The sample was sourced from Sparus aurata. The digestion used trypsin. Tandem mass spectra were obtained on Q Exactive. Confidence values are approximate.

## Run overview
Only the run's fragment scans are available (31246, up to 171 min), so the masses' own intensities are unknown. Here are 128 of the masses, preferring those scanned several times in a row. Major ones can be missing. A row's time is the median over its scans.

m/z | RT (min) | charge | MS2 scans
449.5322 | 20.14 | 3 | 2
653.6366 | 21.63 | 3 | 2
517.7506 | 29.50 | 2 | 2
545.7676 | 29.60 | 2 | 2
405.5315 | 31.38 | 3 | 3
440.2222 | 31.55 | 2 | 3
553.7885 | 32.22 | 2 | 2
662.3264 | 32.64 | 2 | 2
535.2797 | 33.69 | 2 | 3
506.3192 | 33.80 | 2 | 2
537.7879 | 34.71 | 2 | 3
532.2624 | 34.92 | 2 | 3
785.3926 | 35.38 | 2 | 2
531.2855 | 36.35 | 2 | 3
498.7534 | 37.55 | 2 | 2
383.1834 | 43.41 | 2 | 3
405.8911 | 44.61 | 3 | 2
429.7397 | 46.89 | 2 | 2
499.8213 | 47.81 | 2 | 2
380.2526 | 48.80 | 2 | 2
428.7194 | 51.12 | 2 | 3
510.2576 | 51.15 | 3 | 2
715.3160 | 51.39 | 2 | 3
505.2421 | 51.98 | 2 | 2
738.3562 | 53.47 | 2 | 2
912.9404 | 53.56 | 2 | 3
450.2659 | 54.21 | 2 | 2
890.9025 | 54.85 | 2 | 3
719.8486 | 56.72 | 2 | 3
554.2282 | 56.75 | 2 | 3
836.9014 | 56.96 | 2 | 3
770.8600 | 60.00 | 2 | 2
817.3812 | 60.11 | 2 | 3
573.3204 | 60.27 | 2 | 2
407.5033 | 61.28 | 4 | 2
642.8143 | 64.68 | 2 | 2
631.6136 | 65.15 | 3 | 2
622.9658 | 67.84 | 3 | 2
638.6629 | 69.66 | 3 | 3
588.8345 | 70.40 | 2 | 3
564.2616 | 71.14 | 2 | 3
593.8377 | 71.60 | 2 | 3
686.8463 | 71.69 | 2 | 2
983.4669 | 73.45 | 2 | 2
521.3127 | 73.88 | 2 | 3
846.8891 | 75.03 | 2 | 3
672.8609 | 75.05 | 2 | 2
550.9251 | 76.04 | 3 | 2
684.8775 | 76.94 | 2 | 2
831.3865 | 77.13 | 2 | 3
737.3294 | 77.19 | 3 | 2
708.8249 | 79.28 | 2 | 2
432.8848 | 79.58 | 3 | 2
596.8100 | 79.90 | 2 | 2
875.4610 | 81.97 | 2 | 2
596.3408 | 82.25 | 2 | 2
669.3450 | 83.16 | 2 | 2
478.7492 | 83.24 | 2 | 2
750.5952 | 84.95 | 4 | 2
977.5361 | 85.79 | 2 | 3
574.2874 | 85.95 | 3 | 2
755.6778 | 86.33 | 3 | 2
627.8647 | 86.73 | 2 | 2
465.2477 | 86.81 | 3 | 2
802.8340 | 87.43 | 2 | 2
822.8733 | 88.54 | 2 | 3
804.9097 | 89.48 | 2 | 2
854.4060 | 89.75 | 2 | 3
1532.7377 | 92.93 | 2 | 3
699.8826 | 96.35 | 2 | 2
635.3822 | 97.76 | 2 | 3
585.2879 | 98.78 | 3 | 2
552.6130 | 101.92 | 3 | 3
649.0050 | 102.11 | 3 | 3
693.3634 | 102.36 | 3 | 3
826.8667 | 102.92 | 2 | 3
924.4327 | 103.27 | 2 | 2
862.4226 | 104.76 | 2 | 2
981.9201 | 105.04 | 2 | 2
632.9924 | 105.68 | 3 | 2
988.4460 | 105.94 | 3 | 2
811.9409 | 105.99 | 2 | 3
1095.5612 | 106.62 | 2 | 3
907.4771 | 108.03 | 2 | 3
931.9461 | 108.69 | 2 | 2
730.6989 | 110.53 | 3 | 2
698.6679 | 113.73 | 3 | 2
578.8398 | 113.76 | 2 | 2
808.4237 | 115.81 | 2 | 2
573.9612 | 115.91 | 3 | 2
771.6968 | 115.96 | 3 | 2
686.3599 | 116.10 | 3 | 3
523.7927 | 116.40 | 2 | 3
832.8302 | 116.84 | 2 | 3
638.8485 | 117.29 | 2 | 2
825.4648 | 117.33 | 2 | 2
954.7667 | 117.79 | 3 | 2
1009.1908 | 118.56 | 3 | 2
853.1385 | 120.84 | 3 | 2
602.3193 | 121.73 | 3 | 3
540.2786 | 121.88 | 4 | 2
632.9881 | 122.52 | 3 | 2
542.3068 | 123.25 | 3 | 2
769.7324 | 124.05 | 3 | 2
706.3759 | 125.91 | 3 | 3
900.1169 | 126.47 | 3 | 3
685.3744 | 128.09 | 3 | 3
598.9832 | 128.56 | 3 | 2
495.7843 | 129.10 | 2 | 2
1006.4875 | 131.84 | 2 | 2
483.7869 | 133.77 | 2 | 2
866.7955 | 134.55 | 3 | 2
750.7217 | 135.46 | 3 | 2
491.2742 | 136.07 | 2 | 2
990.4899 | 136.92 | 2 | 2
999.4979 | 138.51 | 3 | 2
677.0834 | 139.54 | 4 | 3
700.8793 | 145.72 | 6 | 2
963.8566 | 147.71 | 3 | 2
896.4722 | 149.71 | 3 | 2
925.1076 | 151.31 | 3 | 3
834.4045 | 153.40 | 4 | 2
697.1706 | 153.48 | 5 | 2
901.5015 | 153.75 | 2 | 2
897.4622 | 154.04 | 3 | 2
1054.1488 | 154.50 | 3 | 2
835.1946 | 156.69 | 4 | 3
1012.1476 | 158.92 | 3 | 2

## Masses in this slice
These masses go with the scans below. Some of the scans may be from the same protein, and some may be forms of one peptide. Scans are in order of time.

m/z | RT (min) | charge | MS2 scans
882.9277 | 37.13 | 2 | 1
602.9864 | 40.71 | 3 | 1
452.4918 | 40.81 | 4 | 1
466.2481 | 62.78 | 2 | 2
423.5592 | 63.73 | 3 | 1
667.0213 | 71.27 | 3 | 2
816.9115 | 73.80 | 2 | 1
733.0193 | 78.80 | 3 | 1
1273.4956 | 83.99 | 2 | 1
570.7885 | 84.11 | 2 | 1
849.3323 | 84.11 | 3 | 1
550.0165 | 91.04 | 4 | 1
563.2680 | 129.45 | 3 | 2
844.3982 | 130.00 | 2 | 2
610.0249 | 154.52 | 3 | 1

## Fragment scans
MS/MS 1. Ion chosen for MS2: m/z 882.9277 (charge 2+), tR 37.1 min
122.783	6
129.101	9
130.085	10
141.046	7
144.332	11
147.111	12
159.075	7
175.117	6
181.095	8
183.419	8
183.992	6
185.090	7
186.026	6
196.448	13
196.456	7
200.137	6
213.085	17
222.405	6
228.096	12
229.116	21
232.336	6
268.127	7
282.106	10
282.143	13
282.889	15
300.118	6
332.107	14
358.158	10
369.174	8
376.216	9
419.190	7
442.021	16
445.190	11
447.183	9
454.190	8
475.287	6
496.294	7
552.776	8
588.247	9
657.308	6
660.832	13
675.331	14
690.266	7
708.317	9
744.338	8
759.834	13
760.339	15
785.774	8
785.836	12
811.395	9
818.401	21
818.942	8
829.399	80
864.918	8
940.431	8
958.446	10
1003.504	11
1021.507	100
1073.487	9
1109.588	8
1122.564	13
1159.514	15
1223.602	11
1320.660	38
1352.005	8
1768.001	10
Annotation: 1021.507 -> y10, 1320.660 -> y13, 229.116 -> b2, 332.107 -> DES internal, 660.832 -> y13^2, 1122.564 -> y11, 147.111 -> y1, 445.190 -> b4, 1223.602 -> y12, 1003.504 -> y10-H2O, 358.158 -> b3, 130.085 -> y1-NH3, 129.101 -> y1-H2O, 552.776 -> y11-H2O^2, 744.338 -> b7, 475.287 -> y4
Assignment: LDESPTTPSSTSSQLSK
Estimated confidence: 0.99
Alternative assignments: nothing close
From: non-specific serine/threonine protein kinase (MAST2, A0A671W6W1)

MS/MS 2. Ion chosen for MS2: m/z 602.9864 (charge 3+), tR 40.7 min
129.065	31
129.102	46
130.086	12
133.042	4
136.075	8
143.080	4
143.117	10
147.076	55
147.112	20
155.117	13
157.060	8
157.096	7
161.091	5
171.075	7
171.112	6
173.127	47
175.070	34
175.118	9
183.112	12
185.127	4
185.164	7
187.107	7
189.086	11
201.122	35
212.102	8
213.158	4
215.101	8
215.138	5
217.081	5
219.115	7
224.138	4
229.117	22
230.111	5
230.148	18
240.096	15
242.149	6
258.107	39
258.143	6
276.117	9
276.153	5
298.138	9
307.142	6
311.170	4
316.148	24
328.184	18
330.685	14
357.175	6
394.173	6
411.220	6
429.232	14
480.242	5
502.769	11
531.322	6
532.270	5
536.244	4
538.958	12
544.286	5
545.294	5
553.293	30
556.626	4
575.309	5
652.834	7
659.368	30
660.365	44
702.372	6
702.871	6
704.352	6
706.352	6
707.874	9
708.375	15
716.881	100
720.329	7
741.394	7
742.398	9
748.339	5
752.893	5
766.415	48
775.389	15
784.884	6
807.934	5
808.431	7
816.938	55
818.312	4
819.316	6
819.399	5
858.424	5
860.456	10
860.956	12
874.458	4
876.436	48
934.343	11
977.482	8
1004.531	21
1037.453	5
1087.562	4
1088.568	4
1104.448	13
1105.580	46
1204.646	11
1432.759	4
Annotation: 716.881 -> y12^2, 816.938 -> y14^2, 147.076 -> a2, 876.436 -> y7, 766.415 -> y13^2, 173.127 -> TV-CO internal, 129.102 -> y1-H2O, 1105.580 -> y9, 660.365 -> y5, 258.107 -> b3-H2O, 201.122 -> TV internal, 175.070 -> b2, 659.368 -> y11^2, 553.293 -> y9^2, 316.148 -> TVD internal, 229.117 -> DL internal, 1004.531 -> y8, 147.112 -> y1, 230.148 -> TK internal, 328.184 -> VDL internal, 775.389 -> y6, 708.375 -> y12-NH3^2, 429.232 -> TVDL internal, 330.685 -> y5^2, 130.086 -> y1-NH3, 860.956 -> y15^2 iso1, 183.112 -> TV-H2O internal, 1204.646 -> y10, 189.086 -> ST internal, 502.769 -> y8^2, 860.456 -> y15^2, 707.874 -> y12-H2O^2, 298.138 -> TVD-H2O internal, 276.117 -> b3, 215.101 -> VD internal, 157.060 -> b2-H2O, 171.075 -> ST-H2O internal, 187.107 -> VD-CO internal, 808.431 -> y14-NH3^2, 185.164 -> LV-CO internal, 357.175 -> b4-H2O, 258.143 -> y2-H2O, 531.322 -> y4, 161.091 -> ST-CO internal, 807.934 -> y14-H2O^2, 858.424 -> y7-H2O, 276.153 -> y2, 217.081 -> TD internal, 544.286 -> y9-H2O^2, 1087.562 -> y9-H2O, 1088.568 -> y9-H2O iso1, 213.158 -> LV internal, 1432.759 -> y12
Assignment: SSTVDLVTKTDERVEK
Estimated confidence: 0.99
Alternative assignments: nothing close
From: Inositol-1-monophosphatase (LOC115570187, A0A671WGG2)

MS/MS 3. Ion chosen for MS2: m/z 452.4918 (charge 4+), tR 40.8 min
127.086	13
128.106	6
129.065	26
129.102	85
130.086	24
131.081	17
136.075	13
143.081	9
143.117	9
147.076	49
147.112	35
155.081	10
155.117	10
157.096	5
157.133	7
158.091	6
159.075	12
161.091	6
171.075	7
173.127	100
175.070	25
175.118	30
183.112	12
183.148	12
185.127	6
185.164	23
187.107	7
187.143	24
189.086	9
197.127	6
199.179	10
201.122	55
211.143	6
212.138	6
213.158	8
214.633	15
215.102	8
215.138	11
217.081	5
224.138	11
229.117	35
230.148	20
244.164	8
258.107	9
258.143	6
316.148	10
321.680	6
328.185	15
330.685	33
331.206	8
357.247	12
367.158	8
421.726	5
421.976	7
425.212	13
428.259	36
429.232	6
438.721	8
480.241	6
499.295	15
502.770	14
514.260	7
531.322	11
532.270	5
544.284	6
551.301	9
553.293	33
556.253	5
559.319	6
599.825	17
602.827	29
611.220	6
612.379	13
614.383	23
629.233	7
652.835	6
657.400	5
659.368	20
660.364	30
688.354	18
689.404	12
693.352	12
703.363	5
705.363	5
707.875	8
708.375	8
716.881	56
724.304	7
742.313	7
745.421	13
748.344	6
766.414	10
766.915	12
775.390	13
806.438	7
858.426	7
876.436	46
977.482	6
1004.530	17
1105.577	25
Same neutral mass as scan 2, at another charge and at about the same time. Shared peaks include scan 2's y7, y8, y8^2, y9, y9^2, y11^2, y12^2 and y13^2.
Annotation: 129.102 -> y1-H2O, 716.881 -> y12^2, 147.076 -> a2, 876.436 -> y7, 147.112 -> y1, 330.685 -> y5^2, 553.293 -> y9^2, 660.364 -> y5, 602.827 -> y10^2, 1105.577 -> y9, 175.070 -> b2, 130.086 -> y1-NH3, 659.368 -> y11^2, 1004.530 -> y8, 328.185 -> VDL internal, 502.770 -> y8^2, 775.390 -> y6, 766.915 -> y13^2 iso1, 531.322 -> y4, 766.414 -> y13^2, 316.148 -> TVD internal, 258.107 -> b3-H2O, 708.375 -> y12-NH3^2, 438.721 -> y7^2, 707.875 -> y12-H2O^2, 858.426 -> y7-H2O, 514.260 -> ERVE internal, 258.143 -> y2-H2O, 544.284 -> y9-H2O^2, 429.232 -> TVDL internal, 321.680 -> y5-H2O^2
Assignment: SSTVDLVTKTDERVEK
Estimated confidence: 0.99
Alternative assignments: nothing close
From: Inositol-1-monophosphatase (LOC115570187, A0A671WGG2)

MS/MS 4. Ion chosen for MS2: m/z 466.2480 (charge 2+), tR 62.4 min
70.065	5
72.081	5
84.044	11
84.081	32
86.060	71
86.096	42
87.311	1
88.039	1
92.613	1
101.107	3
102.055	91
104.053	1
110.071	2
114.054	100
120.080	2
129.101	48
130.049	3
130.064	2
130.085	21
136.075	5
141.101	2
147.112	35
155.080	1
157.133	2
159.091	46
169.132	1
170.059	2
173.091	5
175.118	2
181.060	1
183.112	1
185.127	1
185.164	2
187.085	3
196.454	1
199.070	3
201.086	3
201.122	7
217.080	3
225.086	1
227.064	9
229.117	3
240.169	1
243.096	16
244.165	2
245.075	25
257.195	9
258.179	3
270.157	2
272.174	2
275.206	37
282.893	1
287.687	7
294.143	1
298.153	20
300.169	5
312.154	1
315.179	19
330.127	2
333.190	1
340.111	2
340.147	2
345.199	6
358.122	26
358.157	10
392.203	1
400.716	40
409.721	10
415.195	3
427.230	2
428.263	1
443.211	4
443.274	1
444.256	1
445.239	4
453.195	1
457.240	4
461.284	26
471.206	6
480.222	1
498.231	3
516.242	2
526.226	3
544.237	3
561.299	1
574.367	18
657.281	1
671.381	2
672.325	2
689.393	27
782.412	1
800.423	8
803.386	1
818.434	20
Annotation: 114.054 -> b1, 102.055 -> imm E, 86.060 -> a1, 129.101 -> y1-H2O, 159.091 -> imm W, 86.096 -> imm L/I, 400.716 -> y6-H2O^2, 275.206 -> y2, 147.112 -> y1, 84.081 -> imm K-NH3, 689.393 -> y5, 358.122 -> b3, 461.284 -> y3, 245.075 -> ED internal, 130.085 -> y1-NH3, 818.434 -> y6, 315.179 -> WK internal, 574.367 -> y4, 243.096 -> b2, 84.044 -> imm E-H2O, 358.157 -> EDL internal, 409.721 -> y6^2, 227.064 -> ED-H2O internal, 257.195 -> y2-H2O, 800.423 -> y6-H2O, 287.687 -> y4^2, 201.122 -> DL-CO internal, 471.206 -> b4, 345.199 -> y5^2, 300.169 -> LW internal, 457.240 -> parent-H2O^2, 443.211 -> a4, 217.080 -> ED-CO internal, 101.107 -> imm K, 544.237 -> EDLW internal, 415.195 -> DLW internal, 258.179 -> y2-NH3, 229.117 -> DL internal, 340.147 -> EDL-H2O internal, 272.174 -> LW-CO internal, 330.127 -> a3, 671.381 -> y5-H2O, 340.111 -> b3-H2O, 428.263 -> LWK internal, 443.274 -> y3-H2O, 657.281 -> b5, 88.039 -> imm D, 453.195 -> b4-H2O, 225.086 -> b2-H2O, 444.256 -> y3-NH3
Assignment: (+42.01)-AEDLWKK
Estimated confidence: 0.99
Alternative assignments: nothing close
From: Inositol-1-monophosphatase (LOC115570187, A0A671WGG2)

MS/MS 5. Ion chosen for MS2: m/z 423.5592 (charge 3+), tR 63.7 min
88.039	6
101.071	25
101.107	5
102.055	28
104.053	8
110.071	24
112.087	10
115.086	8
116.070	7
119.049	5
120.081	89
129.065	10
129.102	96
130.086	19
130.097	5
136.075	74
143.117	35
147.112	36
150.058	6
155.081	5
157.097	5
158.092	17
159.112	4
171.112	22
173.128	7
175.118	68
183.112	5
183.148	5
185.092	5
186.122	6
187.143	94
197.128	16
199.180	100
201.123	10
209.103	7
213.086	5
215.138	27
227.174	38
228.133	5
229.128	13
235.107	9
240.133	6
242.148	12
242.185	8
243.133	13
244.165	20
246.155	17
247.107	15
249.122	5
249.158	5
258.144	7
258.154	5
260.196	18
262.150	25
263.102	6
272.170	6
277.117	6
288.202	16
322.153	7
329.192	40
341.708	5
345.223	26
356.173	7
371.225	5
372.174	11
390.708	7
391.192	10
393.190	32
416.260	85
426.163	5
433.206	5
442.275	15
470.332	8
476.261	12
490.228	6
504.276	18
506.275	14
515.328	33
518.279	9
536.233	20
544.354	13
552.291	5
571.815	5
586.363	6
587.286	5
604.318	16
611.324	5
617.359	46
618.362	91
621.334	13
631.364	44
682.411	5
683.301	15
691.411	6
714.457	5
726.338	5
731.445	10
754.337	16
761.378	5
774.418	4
Annotation: 120.081 -> imm F, 416.260 -> y4, 136.075 -> imm Y, 175.118 -> y1, 515.328 -> y5, 102.055 -> imm E, 345.223 -> y3, 536.233 -> b4, 246.155 -> y2, 158.092 -> y1-NH3, 754.337 -> b6, 683.301 -> b5, 229.128 -> y2-NH3, 242.148 -> AVA internal, 112.087 -> imm R-NH3, 258.144 -> b2, 88.039 -> imm D, 586.363 -> y6, 240.133 -> b2-H2O, 726.338 -> a6, 101.107 -> a1, 426.163 -> YDF internal, 433.206 -> DFAV internal
Assignment: KEYDFAVAVAR
Estimated confidence: 0.99
Alternative assignments: nothing close
From: Inositol-1-monophosphatase (LOC115570187, A0A671WGG2)

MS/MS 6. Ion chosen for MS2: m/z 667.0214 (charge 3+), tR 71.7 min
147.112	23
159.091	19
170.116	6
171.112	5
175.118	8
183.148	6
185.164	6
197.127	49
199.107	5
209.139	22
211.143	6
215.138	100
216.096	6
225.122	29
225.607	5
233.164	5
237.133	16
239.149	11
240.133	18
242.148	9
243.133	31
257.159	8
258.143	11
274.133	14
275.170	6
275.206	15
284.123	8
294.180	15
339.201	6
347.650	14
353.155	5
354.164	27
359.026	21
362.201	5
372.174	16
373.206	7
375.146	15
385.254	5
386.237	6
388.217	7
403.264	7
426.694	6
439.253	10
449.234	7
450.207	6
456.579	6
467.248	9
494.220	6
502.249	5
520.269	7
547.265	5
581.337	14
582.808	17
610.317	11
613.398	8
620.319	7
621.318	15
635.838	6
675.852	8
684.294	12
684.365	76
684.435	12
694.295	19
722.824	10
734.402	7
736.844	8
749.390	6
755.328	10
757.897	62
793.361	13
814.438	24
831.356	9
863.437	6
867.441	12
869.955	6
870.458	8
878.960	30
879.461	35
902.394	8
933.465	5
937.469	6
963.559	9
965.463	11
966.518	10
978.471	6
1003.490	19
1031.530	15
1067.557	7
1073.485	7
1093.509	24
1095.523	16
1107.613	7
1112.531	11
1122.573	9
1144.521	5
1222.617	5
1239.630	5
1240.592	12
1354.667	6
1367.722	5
Annotation: 215.138 -> a2, 684.365 -> y12^2, 757.897 -> y13^2, 879.461 -> y15^2 iso1, 243.133 -> b2, 878.960 -> y15^2, 225.122 -> b2-H2O, 354.164 -> b3-H2O, 814.438 -> y14^2, 147.112 -> y1, 372.174 -> b3, 275.206 -> y2, 684.435 -> y6, 684.294 -> PAERDD internal, 467.248 -> b4-H2O, 675.852 -> y12-NH3^2, 613.398 -> y5, 284.123 -> DAP internal, 870.458 -> y15-H2O^2 iso1, 449.234 -> y8-NH3^2, 403.264 -> y3, 869.955 -> y15-H2O^2, 749.390 -> y13-NH3^2, 635.838 -> y11^2, 386.237 -> y3-NH3, 339.201 -> PIQ internal, 385.254 -> y3-H2O, 1367.722 -> y12
Assignment: EIEIFPAERDDAPIQKK
Estimated confidence: 0.99
Alternative assignments: nothing close
From: Inositol-1-monophosphatase (LOC115570187, A0A671WGG2)

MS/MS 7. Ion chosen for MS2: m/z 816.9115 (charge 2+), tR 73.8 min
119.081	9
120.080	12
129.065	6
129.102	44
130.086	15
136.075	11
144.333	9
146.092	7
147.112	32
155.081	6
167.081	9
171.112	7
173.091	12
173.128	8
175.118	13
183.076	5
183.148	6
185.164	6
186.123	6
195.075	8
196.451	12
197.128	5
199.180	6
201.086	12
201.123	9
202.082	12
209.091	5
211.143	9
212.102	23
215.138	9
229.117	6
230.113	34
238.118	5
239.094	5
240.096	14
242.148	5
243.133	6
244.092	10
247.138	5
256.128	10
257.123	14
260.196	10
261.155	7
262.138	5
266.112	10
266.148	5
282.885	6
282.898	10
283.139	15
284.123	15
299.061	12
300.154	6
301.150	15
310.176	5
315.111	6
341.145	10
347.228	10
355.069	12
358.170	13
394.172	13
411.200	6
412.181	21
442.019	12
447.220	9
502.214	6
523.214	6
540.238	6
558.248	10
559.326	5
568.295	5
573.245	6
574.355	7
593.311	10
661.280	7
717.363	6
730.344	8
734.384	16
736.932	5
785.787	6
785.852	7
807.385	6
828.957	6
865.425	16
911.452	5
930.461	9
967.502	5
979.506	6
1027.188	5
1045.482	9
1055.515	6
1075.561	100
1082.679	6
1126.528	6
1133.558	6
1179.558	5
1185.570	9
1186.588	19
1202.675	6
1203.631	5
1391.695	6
Annotation: 1075.561 -> y9, 129.102 -> y1-H2O, 147.112 -> y1, 412.181 -> b4-H2O, 1186.588 -> y10-NH3, 734.384 -> y6, 865.425 -> y7, 130.086 -> y1-NH3, 301.150 -> ATQ internal, 283.139 -> ATQ-H2O internal, 284.123 -> b3-H2O, 358.170 -> TQQ internal, 173.091 -> a2, 201.086 -> b2, 347.228 -> y3, 558.248 -> b5, 593.311 -> y10-H2O^2, 260.196 -> y2, 574.355 -> y5, 717.363 -> y6-NH3, 540.238 -> b5-H2O, 502.214 -> PLMC(+57.02) internal, 183.076 -> b2-H2O
Assignment: EATQQPLMC(+57.02)VQSIK
Estimated confidence: 0.99
Alternative assignments: nothing close
From: Carboxylesterase type B domain-containing protein (A0A671U713)

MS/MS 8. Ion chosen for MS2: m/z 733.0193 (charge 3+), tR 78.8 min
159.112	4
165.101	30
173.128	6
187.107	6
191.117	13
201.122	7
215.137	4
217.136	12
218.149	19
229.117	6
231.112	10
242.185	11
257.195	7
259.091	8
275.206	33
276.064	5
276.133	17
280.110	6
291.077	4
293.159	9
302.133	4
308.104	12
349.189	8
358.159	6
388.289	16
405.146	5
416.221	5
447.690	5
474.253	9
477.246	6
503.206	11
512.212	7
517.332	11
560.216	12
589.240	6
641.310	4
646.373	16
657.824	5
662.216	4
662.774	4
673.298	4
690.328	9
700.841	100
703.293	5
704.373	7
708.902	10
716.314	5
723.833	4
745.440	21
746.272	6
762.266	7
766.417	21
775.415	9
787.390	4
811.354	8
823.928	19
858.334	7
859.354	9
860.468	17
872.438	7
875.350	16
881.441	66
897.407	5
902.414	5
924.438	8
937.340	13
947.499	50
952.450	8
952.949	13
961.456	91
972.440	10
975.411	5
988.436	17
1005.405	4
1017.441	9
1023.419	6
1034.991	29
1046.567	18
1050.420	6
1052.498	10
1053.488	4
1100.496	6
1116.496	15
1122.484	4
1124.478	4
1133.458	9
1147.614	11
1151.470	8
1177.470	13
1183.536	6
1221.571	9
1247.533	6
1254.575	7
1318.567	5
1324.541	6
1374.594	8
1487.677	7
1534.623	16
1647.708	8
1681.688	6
Annotation: 961.456 -> y16^2, 881.441 -> y15^2, 947.499 -> y8, 275.206 -> y2, 1034.991 -> y17^2, 745.440 -> y6, 766.417 -> y13^2, 823.928 -> y14^2, 1046.567 -> y9, 860.468 -> y7, 276.133 -> b3, 388.289 -> y3, 646.373 -> y5, 952.949 -> y16-NH3^2, 937.340 -> b8, 308.104 -> FC(+57.02) internal, 1147.614 -> y10, 242.185 -> IK internal, 517.332 -> y4, 708.902 -> y12^2, 690.328 -> y17^3, 1133.458 -> b10-H2O, 474.253 -> y8^2, 1151.470 -> b10, 259.091 -> EE internal, 952.450 -> y16-H2O^2, 201.122 -> TV internal, 257.195 -> y2-H2O, 872.438 -> y15-H2O^2, 187.107 -> VS internal, 1050.420 -> b9, 229.117 -> VE internal, 173.128 -> TV-CO internal, 280.110 -> FC(+57.02)-CO internal, 358.159 -> VEE internal, 276.064 -> C(+57.02)D internal, 159.112 -> VS-CO internal, 302.133 -> VSD internal, 641.310 -> y16^3, 215.137 -> IT internal
Assignment: GAFC(+57.02)DDDRITVSDVEEIKK
Estimated confidence: 0.99
Alternative assignments: nothing close
From: Inositol-1-monophosphatase (LOC115570187, A0A671WGG2)

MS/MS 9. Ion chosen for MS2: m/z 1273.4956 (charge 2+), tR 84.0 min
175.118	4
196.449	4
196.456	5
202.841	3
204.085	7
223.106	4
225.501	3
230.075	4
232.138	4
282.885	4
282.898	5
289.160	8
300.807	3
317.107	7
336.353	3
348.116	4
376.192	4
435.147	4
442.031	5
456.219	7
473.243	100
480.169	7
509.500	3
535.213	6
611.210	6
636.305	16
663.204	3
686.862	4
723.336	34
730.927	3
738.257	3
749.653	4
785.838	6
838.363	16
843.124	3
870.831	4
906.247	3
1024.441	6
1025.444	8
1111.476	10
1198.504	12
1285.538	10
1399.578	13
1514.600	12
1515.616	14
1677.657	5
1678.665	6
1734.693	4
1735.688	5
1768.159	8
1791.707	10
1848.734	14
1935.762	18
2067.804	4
Annotation: 473.243 -> y5, 723.336 -> y7, 1935.762 -> y19, 838.363 -> y8, 636.305 -> y6, 1848.734 -> y18, 1515.616 -> y14 iso1, 1399.578 -> y13, 1198.504 -> y11, 1514.600 -> y14, 1791.707 -> y17, 1111.476 -> y10, 1285.538 -> y12, 289.160 -> y3, 480.169 -> b4, 317.107 -> SDN internal, 456.219 -> y5-NH3, 1678.665 -> y15 iso1, 1024.441 -> y9, 611.210 -> b5, 1735.688 -> y16 iso1, 1677.657 -> y15, 175.118 -> y1, 1734.693 -> y16, 230.075 -> DN internal, 223.106 -> a2, 376.192 -> y4, 348.116 -> b3-H2O, 232.138 -> y2
Assignment: YSDNMSGGGYDNSSSWDSYPSGGR
Estimated confidence: 0.99
Alternative assignments: nothing close
From: Heterogeneous nuclear ribonucleoprotein K (HNRNPK, A0A671V346)

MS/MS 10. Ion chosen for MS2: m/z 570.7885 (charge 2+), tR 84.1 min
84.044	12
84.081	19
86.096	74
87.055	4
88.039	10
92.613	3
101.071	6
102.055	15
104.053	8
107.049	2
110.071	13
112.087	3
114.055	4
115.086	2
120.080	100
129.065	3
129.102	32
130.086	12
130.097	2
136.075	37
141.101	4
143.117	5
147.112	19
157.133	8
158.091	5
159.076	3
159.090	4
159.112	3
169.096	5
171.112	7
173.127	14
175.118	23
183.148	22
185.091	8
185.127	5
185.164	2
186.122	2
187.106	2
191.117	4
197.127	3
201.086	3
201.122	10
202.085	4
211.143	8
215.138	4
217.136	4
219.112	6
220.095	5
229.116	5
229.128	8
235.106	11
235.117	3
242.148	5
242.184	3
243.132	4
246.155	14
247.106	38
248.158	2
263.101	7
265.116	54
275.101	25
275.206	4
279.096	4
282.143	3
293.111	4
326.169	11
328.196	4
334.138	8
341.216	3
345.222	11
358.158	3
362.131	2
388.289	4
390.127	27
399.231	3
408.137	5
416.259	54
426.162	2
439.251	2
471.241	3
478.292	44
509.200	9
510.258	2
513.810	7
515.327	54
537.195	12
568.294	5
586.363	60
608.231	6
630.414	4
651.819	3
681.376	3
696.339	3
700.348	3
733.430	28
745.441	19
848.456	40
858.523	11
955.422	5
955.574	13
Compared with scan 5, this peptide measures about 128.09 Da lighter. Recurring here: that scan's y1, y2, y3, y4, y5 and y6. Moved by the same mass: scan 5's b4 to 408.137 (b3 here).
Annotation: 120.080 -> imm F, 586.363 -> y6, 416.259 -> y4, 265.116 -> a2, 515.327 -> y5, 848.456 -> y8, 136.075 -> imm Y, 733.430 -> y7, 390.127 -> b3-H2O, 275.101 -> b2-H2O, 175.118 -> y1, 102.055 -> a1, 246.155 -> y2, 537.195 -> b4-H2O, 84.044 -> imm E-H2O, 235.106 -> DF-CO internal, 345.222 -> y3, 88.039 -> imm D, 229.128 -> y2-NH3, 334.138 -> DFA internal, 171.112 -> AV internal, 263.101 -> DF internal, 608.231 -> b5-H2O, 219.112 -> FA internal, 143.117 -> AV-CO internal, 242.148 -> AVA internal, 158.091 -> y1-NH3, 408.137 -> b3, 279.096 -> YD internal, 293.111 -> b2, 328.196 -> y3-NH3, 191.117 -> FA-CO internal, 341.216 -> AVAV internal, 112.087 -> imm R-NH3, 399.231 -> y4-NH3, 426.162 -> YDF internal
Assignment: EYDFAVAVAR
Estimated confidence: 0.99
Alternative assignments: nothing close
From: Inositol-1-monophosphatase (LOC115570187, A0A671WGG2)

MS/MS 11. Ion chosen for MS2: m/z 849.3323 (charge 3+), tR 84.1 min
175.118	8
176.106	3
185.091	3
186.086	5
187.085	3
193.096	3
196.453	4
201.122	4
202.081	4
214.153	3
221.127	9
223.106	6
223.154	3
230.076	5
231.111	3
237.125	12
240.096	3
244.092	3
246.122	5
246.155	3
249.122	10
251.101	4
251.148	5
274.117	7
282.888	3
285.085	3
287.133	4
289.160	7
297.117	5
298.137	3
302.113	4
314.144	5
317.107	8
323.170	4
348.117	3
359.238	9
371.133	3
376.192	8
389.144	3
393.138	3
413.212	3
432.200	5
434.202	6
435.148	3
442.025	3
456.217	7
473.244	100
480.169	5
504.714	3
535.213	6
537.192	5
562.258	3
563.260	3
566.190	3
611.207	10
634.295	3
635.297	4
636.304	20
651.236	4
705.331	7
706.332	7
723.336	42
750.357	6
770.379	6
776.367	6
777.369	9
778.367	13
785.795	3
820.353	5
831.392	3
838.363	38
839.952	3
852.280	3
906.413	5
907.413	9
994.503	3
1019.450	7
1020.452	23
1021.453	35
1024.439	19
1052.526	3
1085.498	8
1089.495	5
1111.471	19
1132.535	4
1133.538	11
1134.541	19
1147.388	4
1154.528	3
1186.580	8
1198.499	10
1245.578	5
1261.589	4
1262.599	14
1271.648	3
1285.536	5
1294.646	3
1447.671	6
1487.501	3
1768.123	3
Same neutral mass as scan 9, in a different charge state and at about the same time. Recurring here: scan 9's y5, y6, y7, y8, y9, y10, y11 and y12.
Annotation: 473.244 -> y5, 723.336 -> y7, 838.363 -> y8, 636.304 -> y6, 1111.471 -> y10, 1024.439 -> y9, 237.125 -> y5^2, 611.207 -> b5, 1198.499 -> y11, 376.192 -> y4, 175.118 -> y1, 317.107 -> SDN internal, 289.160 -> y3, 705.331 -> y7-H2O, 274.117 -> SW internal, 456.217 -> y5-NH3, 223.106 -> a2, 230.076 -> DN internal, 246.122 -> SW-CO internal, 480.169 -> b4, 1285.536 -> y12, 820.353 -> y8-H2O, 251.101 -> b2, 302.113 -> WD internal, 202.081 -> NS internal, 1147.388 -> b11, 348.117 -> b3-H2O, 393.138 -> YDN internal, 371.133 -> SWD-H2O internal, 185.091 -> PS internal, 852.280 -> b9-NH3, 389.144 -> SWD internal
Assignment: YSDNMSGGGYDNSSSWDSYPSGGR
Estimated confidence: 0.99
Alternative assignments: nothing close
From: Heterogeneous nuclear ribonucleoprotein K (HNRNPK, A0A671V346)

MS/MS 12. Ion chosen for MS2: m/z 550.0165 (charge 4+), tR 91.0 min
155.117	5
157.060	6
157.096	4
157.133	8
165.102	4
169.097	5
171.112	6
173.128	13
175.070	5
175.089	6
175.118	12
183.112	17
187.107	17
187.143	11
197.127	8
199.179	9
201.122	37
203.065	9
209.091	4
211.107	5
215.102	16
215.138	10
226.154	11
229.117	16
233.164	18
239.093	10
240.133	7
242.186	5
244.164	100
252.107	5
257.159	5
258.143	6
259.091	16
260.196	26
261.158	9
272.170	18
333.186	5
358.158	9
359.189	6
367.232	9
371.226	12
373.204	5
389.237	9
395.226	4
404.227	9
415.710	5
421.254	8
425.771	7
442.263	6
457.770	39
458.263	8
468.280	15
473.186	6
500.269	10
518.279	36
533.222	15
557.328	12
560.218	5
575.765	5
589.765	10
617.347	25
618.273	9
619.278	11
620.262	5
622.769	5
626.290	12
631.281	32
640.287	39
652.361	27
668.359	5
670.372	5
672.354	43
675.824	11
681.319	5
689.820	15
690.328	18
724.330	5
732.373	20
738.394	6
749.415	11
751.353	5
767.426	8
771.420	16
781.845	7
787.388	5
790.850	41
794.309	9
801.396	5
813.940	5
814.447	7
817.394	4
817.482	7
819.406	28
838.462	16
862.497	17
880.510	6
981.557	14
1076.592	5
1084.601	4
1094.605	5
Annotation: 790.850 -> b15^2, 640.287 -> b12^2, 518.279 -> y4, 631.281 -> b12-H2O^2, 819.406 -> y7, 260.196 -> y2, 617.347 -> y5, 732.373 -> y6, 690.328 -> b13^2 iso1, 533.222 -> b10^2, 689.820 -> b13^2, 371.226 -> y3-H2O, 500.269 -> y4-H2O, 589.765 -> b11^2, 389.237 -> y3, 358.158 -> VEE internal, 794.309 -> b8, 404.227 -> KGAF internal, 781.845 -> b15-H2O^2, 473.186 -> DVEE internal, 242.186 -> y2-H2O, 724.330 -> b14-H2O^2, 801.396 -> y7-H2O, 257.159 -> KGA internal, 169.097 -> b2-NH3, 817.394 -> y14^2
Assignment: GKGAFCDDDRITVSDVEEIK
Estimated confidence: 0.99
Alternative assignments: nothing close
From: Inositol-1-monophosphatase (LOC115570187, A0A671WGG2)

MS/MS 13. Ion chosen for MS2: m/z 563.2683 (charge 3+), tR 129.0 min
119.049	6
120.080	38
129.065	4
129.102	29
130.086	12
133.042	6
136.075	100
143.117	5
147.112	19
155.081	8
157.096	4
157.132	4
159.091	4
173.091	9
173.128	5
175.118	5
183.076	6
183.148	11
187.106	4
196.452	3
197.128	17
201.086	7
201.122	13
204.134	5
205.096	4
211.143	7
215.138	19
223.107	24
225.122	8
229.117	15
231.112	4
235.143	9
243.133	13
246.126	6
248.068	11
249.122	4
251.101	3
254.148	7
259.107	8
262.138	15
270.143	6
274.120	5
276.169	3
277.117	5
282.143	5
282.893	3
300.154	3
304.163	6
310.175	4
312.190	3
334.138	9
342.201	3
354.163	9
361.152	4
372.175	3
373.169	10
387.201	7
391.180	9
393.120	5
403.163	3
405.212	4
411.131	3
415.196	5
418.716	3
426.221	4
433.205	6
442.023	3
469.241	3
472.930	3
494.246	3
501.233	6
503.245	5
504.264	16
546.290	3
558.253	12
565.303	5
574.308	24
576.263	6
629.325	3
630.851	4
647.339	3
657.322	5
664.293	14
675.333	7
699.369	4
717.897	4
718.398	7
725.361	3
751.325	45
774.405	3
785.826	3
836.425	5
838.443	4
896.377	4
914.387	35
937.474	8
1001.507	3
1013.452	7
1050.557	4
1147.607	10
Annotation: 136.075 -> imm Y, 751.325 -> y6, 120.080 -> imm F, 914.387 -> y7, 129.102 -> y1-H2O, 223.107 -> YS-CO internal, 147.112 -> y1, 215.138 -> a2, 504.264 -> y4, 262.138 -> y2, 664.293 -> y5, 243.133 -> b2, 558.253 -> b5-H2O, 130.086 -> y1-NH3, 248.068 -> SC(+57.02) internal, 373.169 -> y3-H2O, 391.180 -> y3, 354.163 -> b3-H2O, 334.138 -> EFG internal, 225.122 -> b2-H2O, 259.107 -> EF-H2O internal, 1013.452 -> y8, 675.333 -> b6, 576.263 -> b5, 133.042 -> imm C(cam), 433.205 -> EFGV internal, 501.233 -> b4-H2O, 246.126 -> C(+57.02)L-CO internal, 304.163 -> FGV internal, 277.117 -> EF internal, 274.120 -> C(+57.02)L internal, 657.322 -> b6-H2O, 393.120 -> YSC(+57.02)-H2O internal, 205.096 -> FG internal, 361.152 -> SC(+57.02)L internal, 249.122 -> EF-CO internal, 157.096 -> GV internal, 896.377 -> y7-H2O, 372.175 -> b3, 403.163 -> C(+57.02)LE internal, 411.131 -> YSC(+57.02) internal, 647.339 -> a6, 251.101 -> YS internal, 774.405 -> b7
Assignment: ELEFGVVYSC(+57.02)LEDK
Estimated confidence: 0.99
Alternative assignments: nothing close
From: Inositol-1-monophosphatase (LOC115570187, A0A671WGG2)
Probably mixed in: EAVELPLTHFELYK (3+, m/z 563.64): 201.086 -> b2, 300.154 -> b3, 310.175 -> y2, 699.369 -> y5, 836.425 -> y6, 937.474 -> y7, 1050.557 -> y8, 1147.607 -> y9

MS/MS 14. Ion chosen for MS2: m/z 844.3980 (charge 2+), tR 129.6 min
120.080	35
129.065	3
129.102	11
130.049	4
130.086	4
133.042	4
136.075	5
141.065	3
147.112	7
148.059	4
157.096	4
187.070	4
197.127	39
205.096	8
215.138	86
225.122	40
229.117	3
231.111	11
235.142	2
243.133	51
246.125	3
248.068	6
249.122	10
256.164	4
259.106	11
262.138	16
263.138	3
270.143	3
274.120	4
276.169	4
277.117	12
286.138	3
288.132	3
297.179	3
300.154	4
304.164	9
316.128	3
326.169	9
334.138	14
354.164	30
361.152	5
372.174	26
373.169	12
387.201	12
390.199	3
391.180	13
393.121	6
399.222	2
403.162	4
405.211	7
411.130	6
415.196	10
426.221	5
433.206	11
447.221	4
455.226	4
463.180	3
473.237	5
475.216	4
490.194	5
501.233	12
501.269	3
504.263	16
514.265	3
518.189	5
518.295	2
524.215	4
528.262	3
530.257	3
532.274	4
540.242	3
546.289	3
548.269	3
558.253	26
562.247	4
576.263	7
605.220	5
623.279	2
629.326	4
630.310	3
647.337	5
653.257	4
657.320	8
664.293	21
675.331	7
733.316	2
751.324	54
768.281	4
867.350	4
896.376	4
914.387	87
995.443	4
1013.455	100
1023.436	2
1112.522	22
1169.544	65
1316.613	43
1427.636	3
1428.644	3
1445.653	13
The same neutral mass as scan 13, at another charge. The peaks in common include scan 13's y1, y2, y3, y4, y5, y6, y7 and y8.
Annotation: 1013.455 -> y8, 914.387 -> y7, 215.138 -> a2, 1169.544 -> y10, 751.324 -> y6, 243.133 -> b2, 1316.613 -> y11, 225.122 -> b2-H2O, 120.080 -> imm F, 354.164 -> b3-H2O, 372.174 -> b3, 558.253 -> b5-H2O, 1112.522 -> y9, 664.293 -> y5, 504.263 -> y4, 262.138 -> y2, 334.138 -> EFG internal, 391.180 -> y3, 1445.653 -> y12, 277.117 -> EF internal, 373.169 -> y3-H2O, 501.233 -> b4-H2O, 129.102 -> y1-H2O, 433.206 -> EFGV internal, 259.106 -> EF-H2O internal, 249.122 -> EF-CO internal, 304.164 -> FGV internal, 205.096 -> FG internal, 657.320 -> b6-H2O, 675.331 -> b6, 147.112 -> y1, 576.263 -> b5, 248.068 -> SC(+57.02) internal, 411.130 -> YSC(+57.02) internal, 393.121 -> YSC(+57.02)-H2O internal, 361.152 -> SC(+57.02)L internal, 136.075 -> imm Y, 518.189 -> C(+57.02)LED internal, 647.337 -> a6, 490.194 -> SC(+57.02)LE internal, 896.376 -> y7-H2O, 274.120 -> C(+57.02)L internal, 256.164 -> GVV internal, 403.162 -> C(+57.02)LE internal, 524.215 -> YSC(+57.02)L internal, 130.086 -> y1-NH3, 447.221 -> LEFG internal, 157.096 -> GV internal, 133.042 -> imm C(cam), 995.443 -> y8-H2O, 316.128 -> EFG-H2O internal, 263.138 -> VY internal, 548.269 -> a5, 1428.644 -> y12-H2O iso1, 1427.636 -> y12-H2O, 246.125 -> C(+57.02)L-CO internal, 390.199 -> LEF internal, 235.142 -> VY-CO internal, 733.316 -> y6-H2O
Assignment: ELEFGVVYSC(+57.02)LEDK
Estimated confidence: 0.99
Alternative assignments: nothing close
From: Inositol-1-monophosphatase (LOC115570187, A0A671WGG2)

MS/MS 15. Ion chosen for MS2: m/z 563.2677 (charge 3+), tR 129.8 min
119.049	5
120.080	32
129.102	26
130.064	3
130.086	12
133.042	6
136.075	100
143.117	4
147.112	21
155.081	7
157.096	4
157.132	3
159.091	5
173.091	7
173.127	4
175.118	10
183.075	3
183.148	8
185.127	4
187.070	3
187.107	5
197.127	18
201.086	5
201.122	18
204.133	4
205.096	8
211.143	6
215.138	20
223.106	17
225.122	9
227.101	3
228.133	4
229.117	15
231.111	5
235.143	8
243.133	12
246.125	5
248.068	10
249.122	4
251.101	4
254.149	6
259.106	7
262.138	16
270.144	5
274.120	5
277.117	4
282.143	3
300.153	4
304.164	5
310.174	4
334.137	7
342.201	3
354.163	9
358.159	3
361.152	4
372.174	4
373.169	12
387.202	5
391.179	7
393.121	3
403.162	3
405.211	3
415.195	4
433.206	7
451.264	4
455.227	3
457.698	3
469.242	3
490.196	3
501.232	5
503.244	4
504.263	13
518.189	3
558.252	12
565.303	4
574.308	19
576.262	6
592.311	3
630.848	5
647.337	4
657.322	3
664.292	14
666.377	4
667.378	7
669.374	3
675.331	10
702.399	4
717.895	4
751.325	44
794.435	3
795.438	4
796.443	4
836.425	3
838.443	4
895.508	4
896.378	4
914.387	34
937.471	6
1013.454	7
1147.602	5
The same neutral mass as scan 14, in a different charge state and at about the same time. The peaks in common include that scan's y1, y2, y3, y4, y5, y6, y7 and y8.
Annotation: 136.075 -> imm Y, 751.325 -> y6, 914.387 -> y7, 120.080 -> imm F, 129.102 -> y1-H2O, 147.112 -> y1, 215.138 -> a2, 223.106 -> YS-CO internal, 262.138 -> y2, 664.292 -> y5, 504.263 -> y4, 130.086 -> y1-NH3, 558.252 -> b5-H2O, 373.169 -> y3-H2O, 243.133 -> b2, 248.068 -> SC(+57.02) internal, 675.331 -> b6, 354.163 -> b3-H2O, 225.122 -> b2-H2O, 205.096 -> FG internal, 391.179 -> y3, 1013.454 -> y8, 334.137 -> EFG internal, 259.106 -> EF-H2O internal, 433.206 -> EFGV internal, 133.042 -> imm C(cam), 576.262 -> b5, 246.125 -> C(+57.02)L-CO internal, 501.232 -> b4-H2O, 304.164 -> FGV internal, 274.120 -> C(+57.02)L internal, 157.096 -> GV internal, 372.174 -> b3, 361.152 -> SC(+57.02)L internal, 896.378 -> y7-H2O, 249.122 -> EF-CO internal, 251.101 -> YS internal, 277.117 -> EF internal, 647.337 -> a6, 657.322 -> b6-H2O, 490.196 -> SC(+57.02)LE internal, 457.698 -> y7^2, 403.162 -> C(+57.02)LE internal, 358.159 -> LED internal, 518.189 -> C(+57.02)LED internal
Assignment: ELEFGVVYSC(+57.02)LEDK
Estimated confidence: 0.99
Alternative assignments: nothing close
From: Inositol-1-monophosphatase (LOC115570187, A0A671WGG2)

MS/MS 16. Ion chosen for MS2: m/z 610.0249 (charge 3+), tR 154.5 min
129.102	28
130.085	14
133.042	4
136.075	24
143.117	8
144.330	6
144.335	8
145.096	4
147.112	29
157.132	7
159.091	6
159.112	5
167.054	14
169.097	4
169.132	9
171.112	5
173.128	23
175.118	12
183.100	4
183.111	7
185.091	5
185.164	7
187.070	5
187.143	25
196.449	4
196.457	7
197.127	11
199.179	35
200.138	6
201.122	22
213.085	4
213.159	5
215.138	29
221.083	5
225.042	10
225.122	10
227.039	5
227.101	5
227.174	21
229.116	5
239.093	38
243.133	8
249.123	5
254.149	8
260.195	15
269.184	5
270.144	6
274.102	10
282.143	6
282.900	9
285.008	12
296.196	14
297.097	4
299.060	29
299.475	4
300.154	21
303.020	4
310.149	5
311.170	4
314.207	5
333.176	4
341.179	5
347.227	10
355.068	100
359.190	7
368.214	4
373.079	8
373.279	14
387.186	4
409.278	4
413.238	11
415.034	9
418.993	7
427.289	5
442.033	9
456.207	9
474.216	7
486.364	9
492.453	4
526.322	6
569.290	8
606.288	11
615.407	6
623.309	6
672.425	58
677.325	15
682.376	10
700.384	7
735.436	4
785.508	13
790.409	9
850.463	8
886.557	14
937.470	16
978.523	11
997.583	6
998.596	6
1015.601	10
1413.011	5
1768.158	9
Annotation: 672.425 -> y6, 199.179 -> a2, 147.112 -> y1, 129.102 -> y1-H2O, 187.143 -> y3^2, 227.174 -> b2, 300.154 -> ADI internal, 260.195 -> y2, 130.085 -> y1-NH3, 296.196 -> b3-H2O, 886.557 -> y8, 373.279 -> y3, 785.508 -> y7, 413.238 -> IGEI internal, 274.102 -> SAD internal, 682.376 -> b7-H2O, 1015.601 -> y9, 486.364 -> y4, 700.384 -> b7, 359.190 -> SISA internal, 997.583 -> y9-H2O, 615.407 -> y5, 314.207 -> b3, 427.289 -> b4, 409.278 -> b4-H2O, 387.186 -> ISAD internal
Assignment: ILSISADIETIGEILLK
Estimated confidence: 0.99
Alternative assignments: nothing close
From: Heterogeneous nuclear ribonucleoprotein K (HNRNPK, A0A671V346)

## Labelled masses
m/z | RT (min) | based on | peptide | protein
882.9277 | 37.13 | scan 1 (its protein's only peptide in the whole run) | LDESPTTPSSTSSQLSK | MAST2 (rests on one peptide)
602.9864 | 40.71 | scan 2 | SSTVDLVTKTDERVEK | Inositol-1-monophosphatase (A0A671WGG2)
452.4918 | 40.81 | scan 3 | SSTVDLVTKTDERVEK | Inositol-1-monophosphatase (A0A671WGG2)
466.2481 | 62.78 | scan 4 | (+42.01)-AEDLWKK | Inositol-1-monophosphatase (A0A671WGG2)
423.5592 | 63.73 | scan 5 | KEYDFAVAVAR | Inositol-1-monophosphatase (A0A671WGG2)
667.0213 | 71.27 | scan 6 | EIEIFPAERDDAPIQKK | Inositol-1-monophosphatase (A0A671WGG2)
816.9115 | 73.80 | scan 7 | EATQQPLMC(+57.02)VQSIK | Carboxylesterase type B domain-containing protein (A0A671U713)
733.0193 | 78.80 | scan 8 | GAFC(+57.02)DDDRITVSDVEEIKK | Inositol-1-monophosphatase (A0A671WGG2)
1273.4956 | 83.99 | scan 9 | YSDNMSGGGYDNSSSWDSYPSGGR | HNRNPK
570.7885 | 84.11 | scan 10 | EYDFAVAVAR | Inositol-1-monophosphatase (A0A671WGG2)
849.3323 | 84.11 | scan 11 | YSDNMSGGGYDNSSSWDSYPSGGR | HNRNPK
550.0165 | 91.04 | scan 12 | GKGAFCDDDRITVSDVEEIK | Inositol-1-monophosphatase (A0A671WGG2)
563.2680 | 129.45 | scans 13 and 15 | ELEFGVVYSC(+57.02)LEDK | Inositol-1-monophosphatase (A0A671WGG2)
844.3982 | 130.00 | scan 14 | ELEFGVVYSC(+57.02)LEDK | Inositol-1-monophosphatase (A0A671WGG2)
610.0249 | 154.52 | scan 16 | ILSISADIETIGEILLK | HNRNPK

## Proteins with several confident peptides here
- Scans 2, 3, 4, 5, 6, 8, 10, 12, 13, 14 and 15: 8 peptides of Inositol-1-monophosphatase (LOC115570187, A0A671WGG2). These scans cover residues 2-18, 38-53, 119-132, 139-159 and 268-284 of its 284 residues.
- Scans 9, 11 and 16: 2 peptides of Heterogeneous nuclear ribonucleoprotein K (HNRNPK, A0A671V346). These scans cover residues 87-103 and 327-350 of its 436 residues.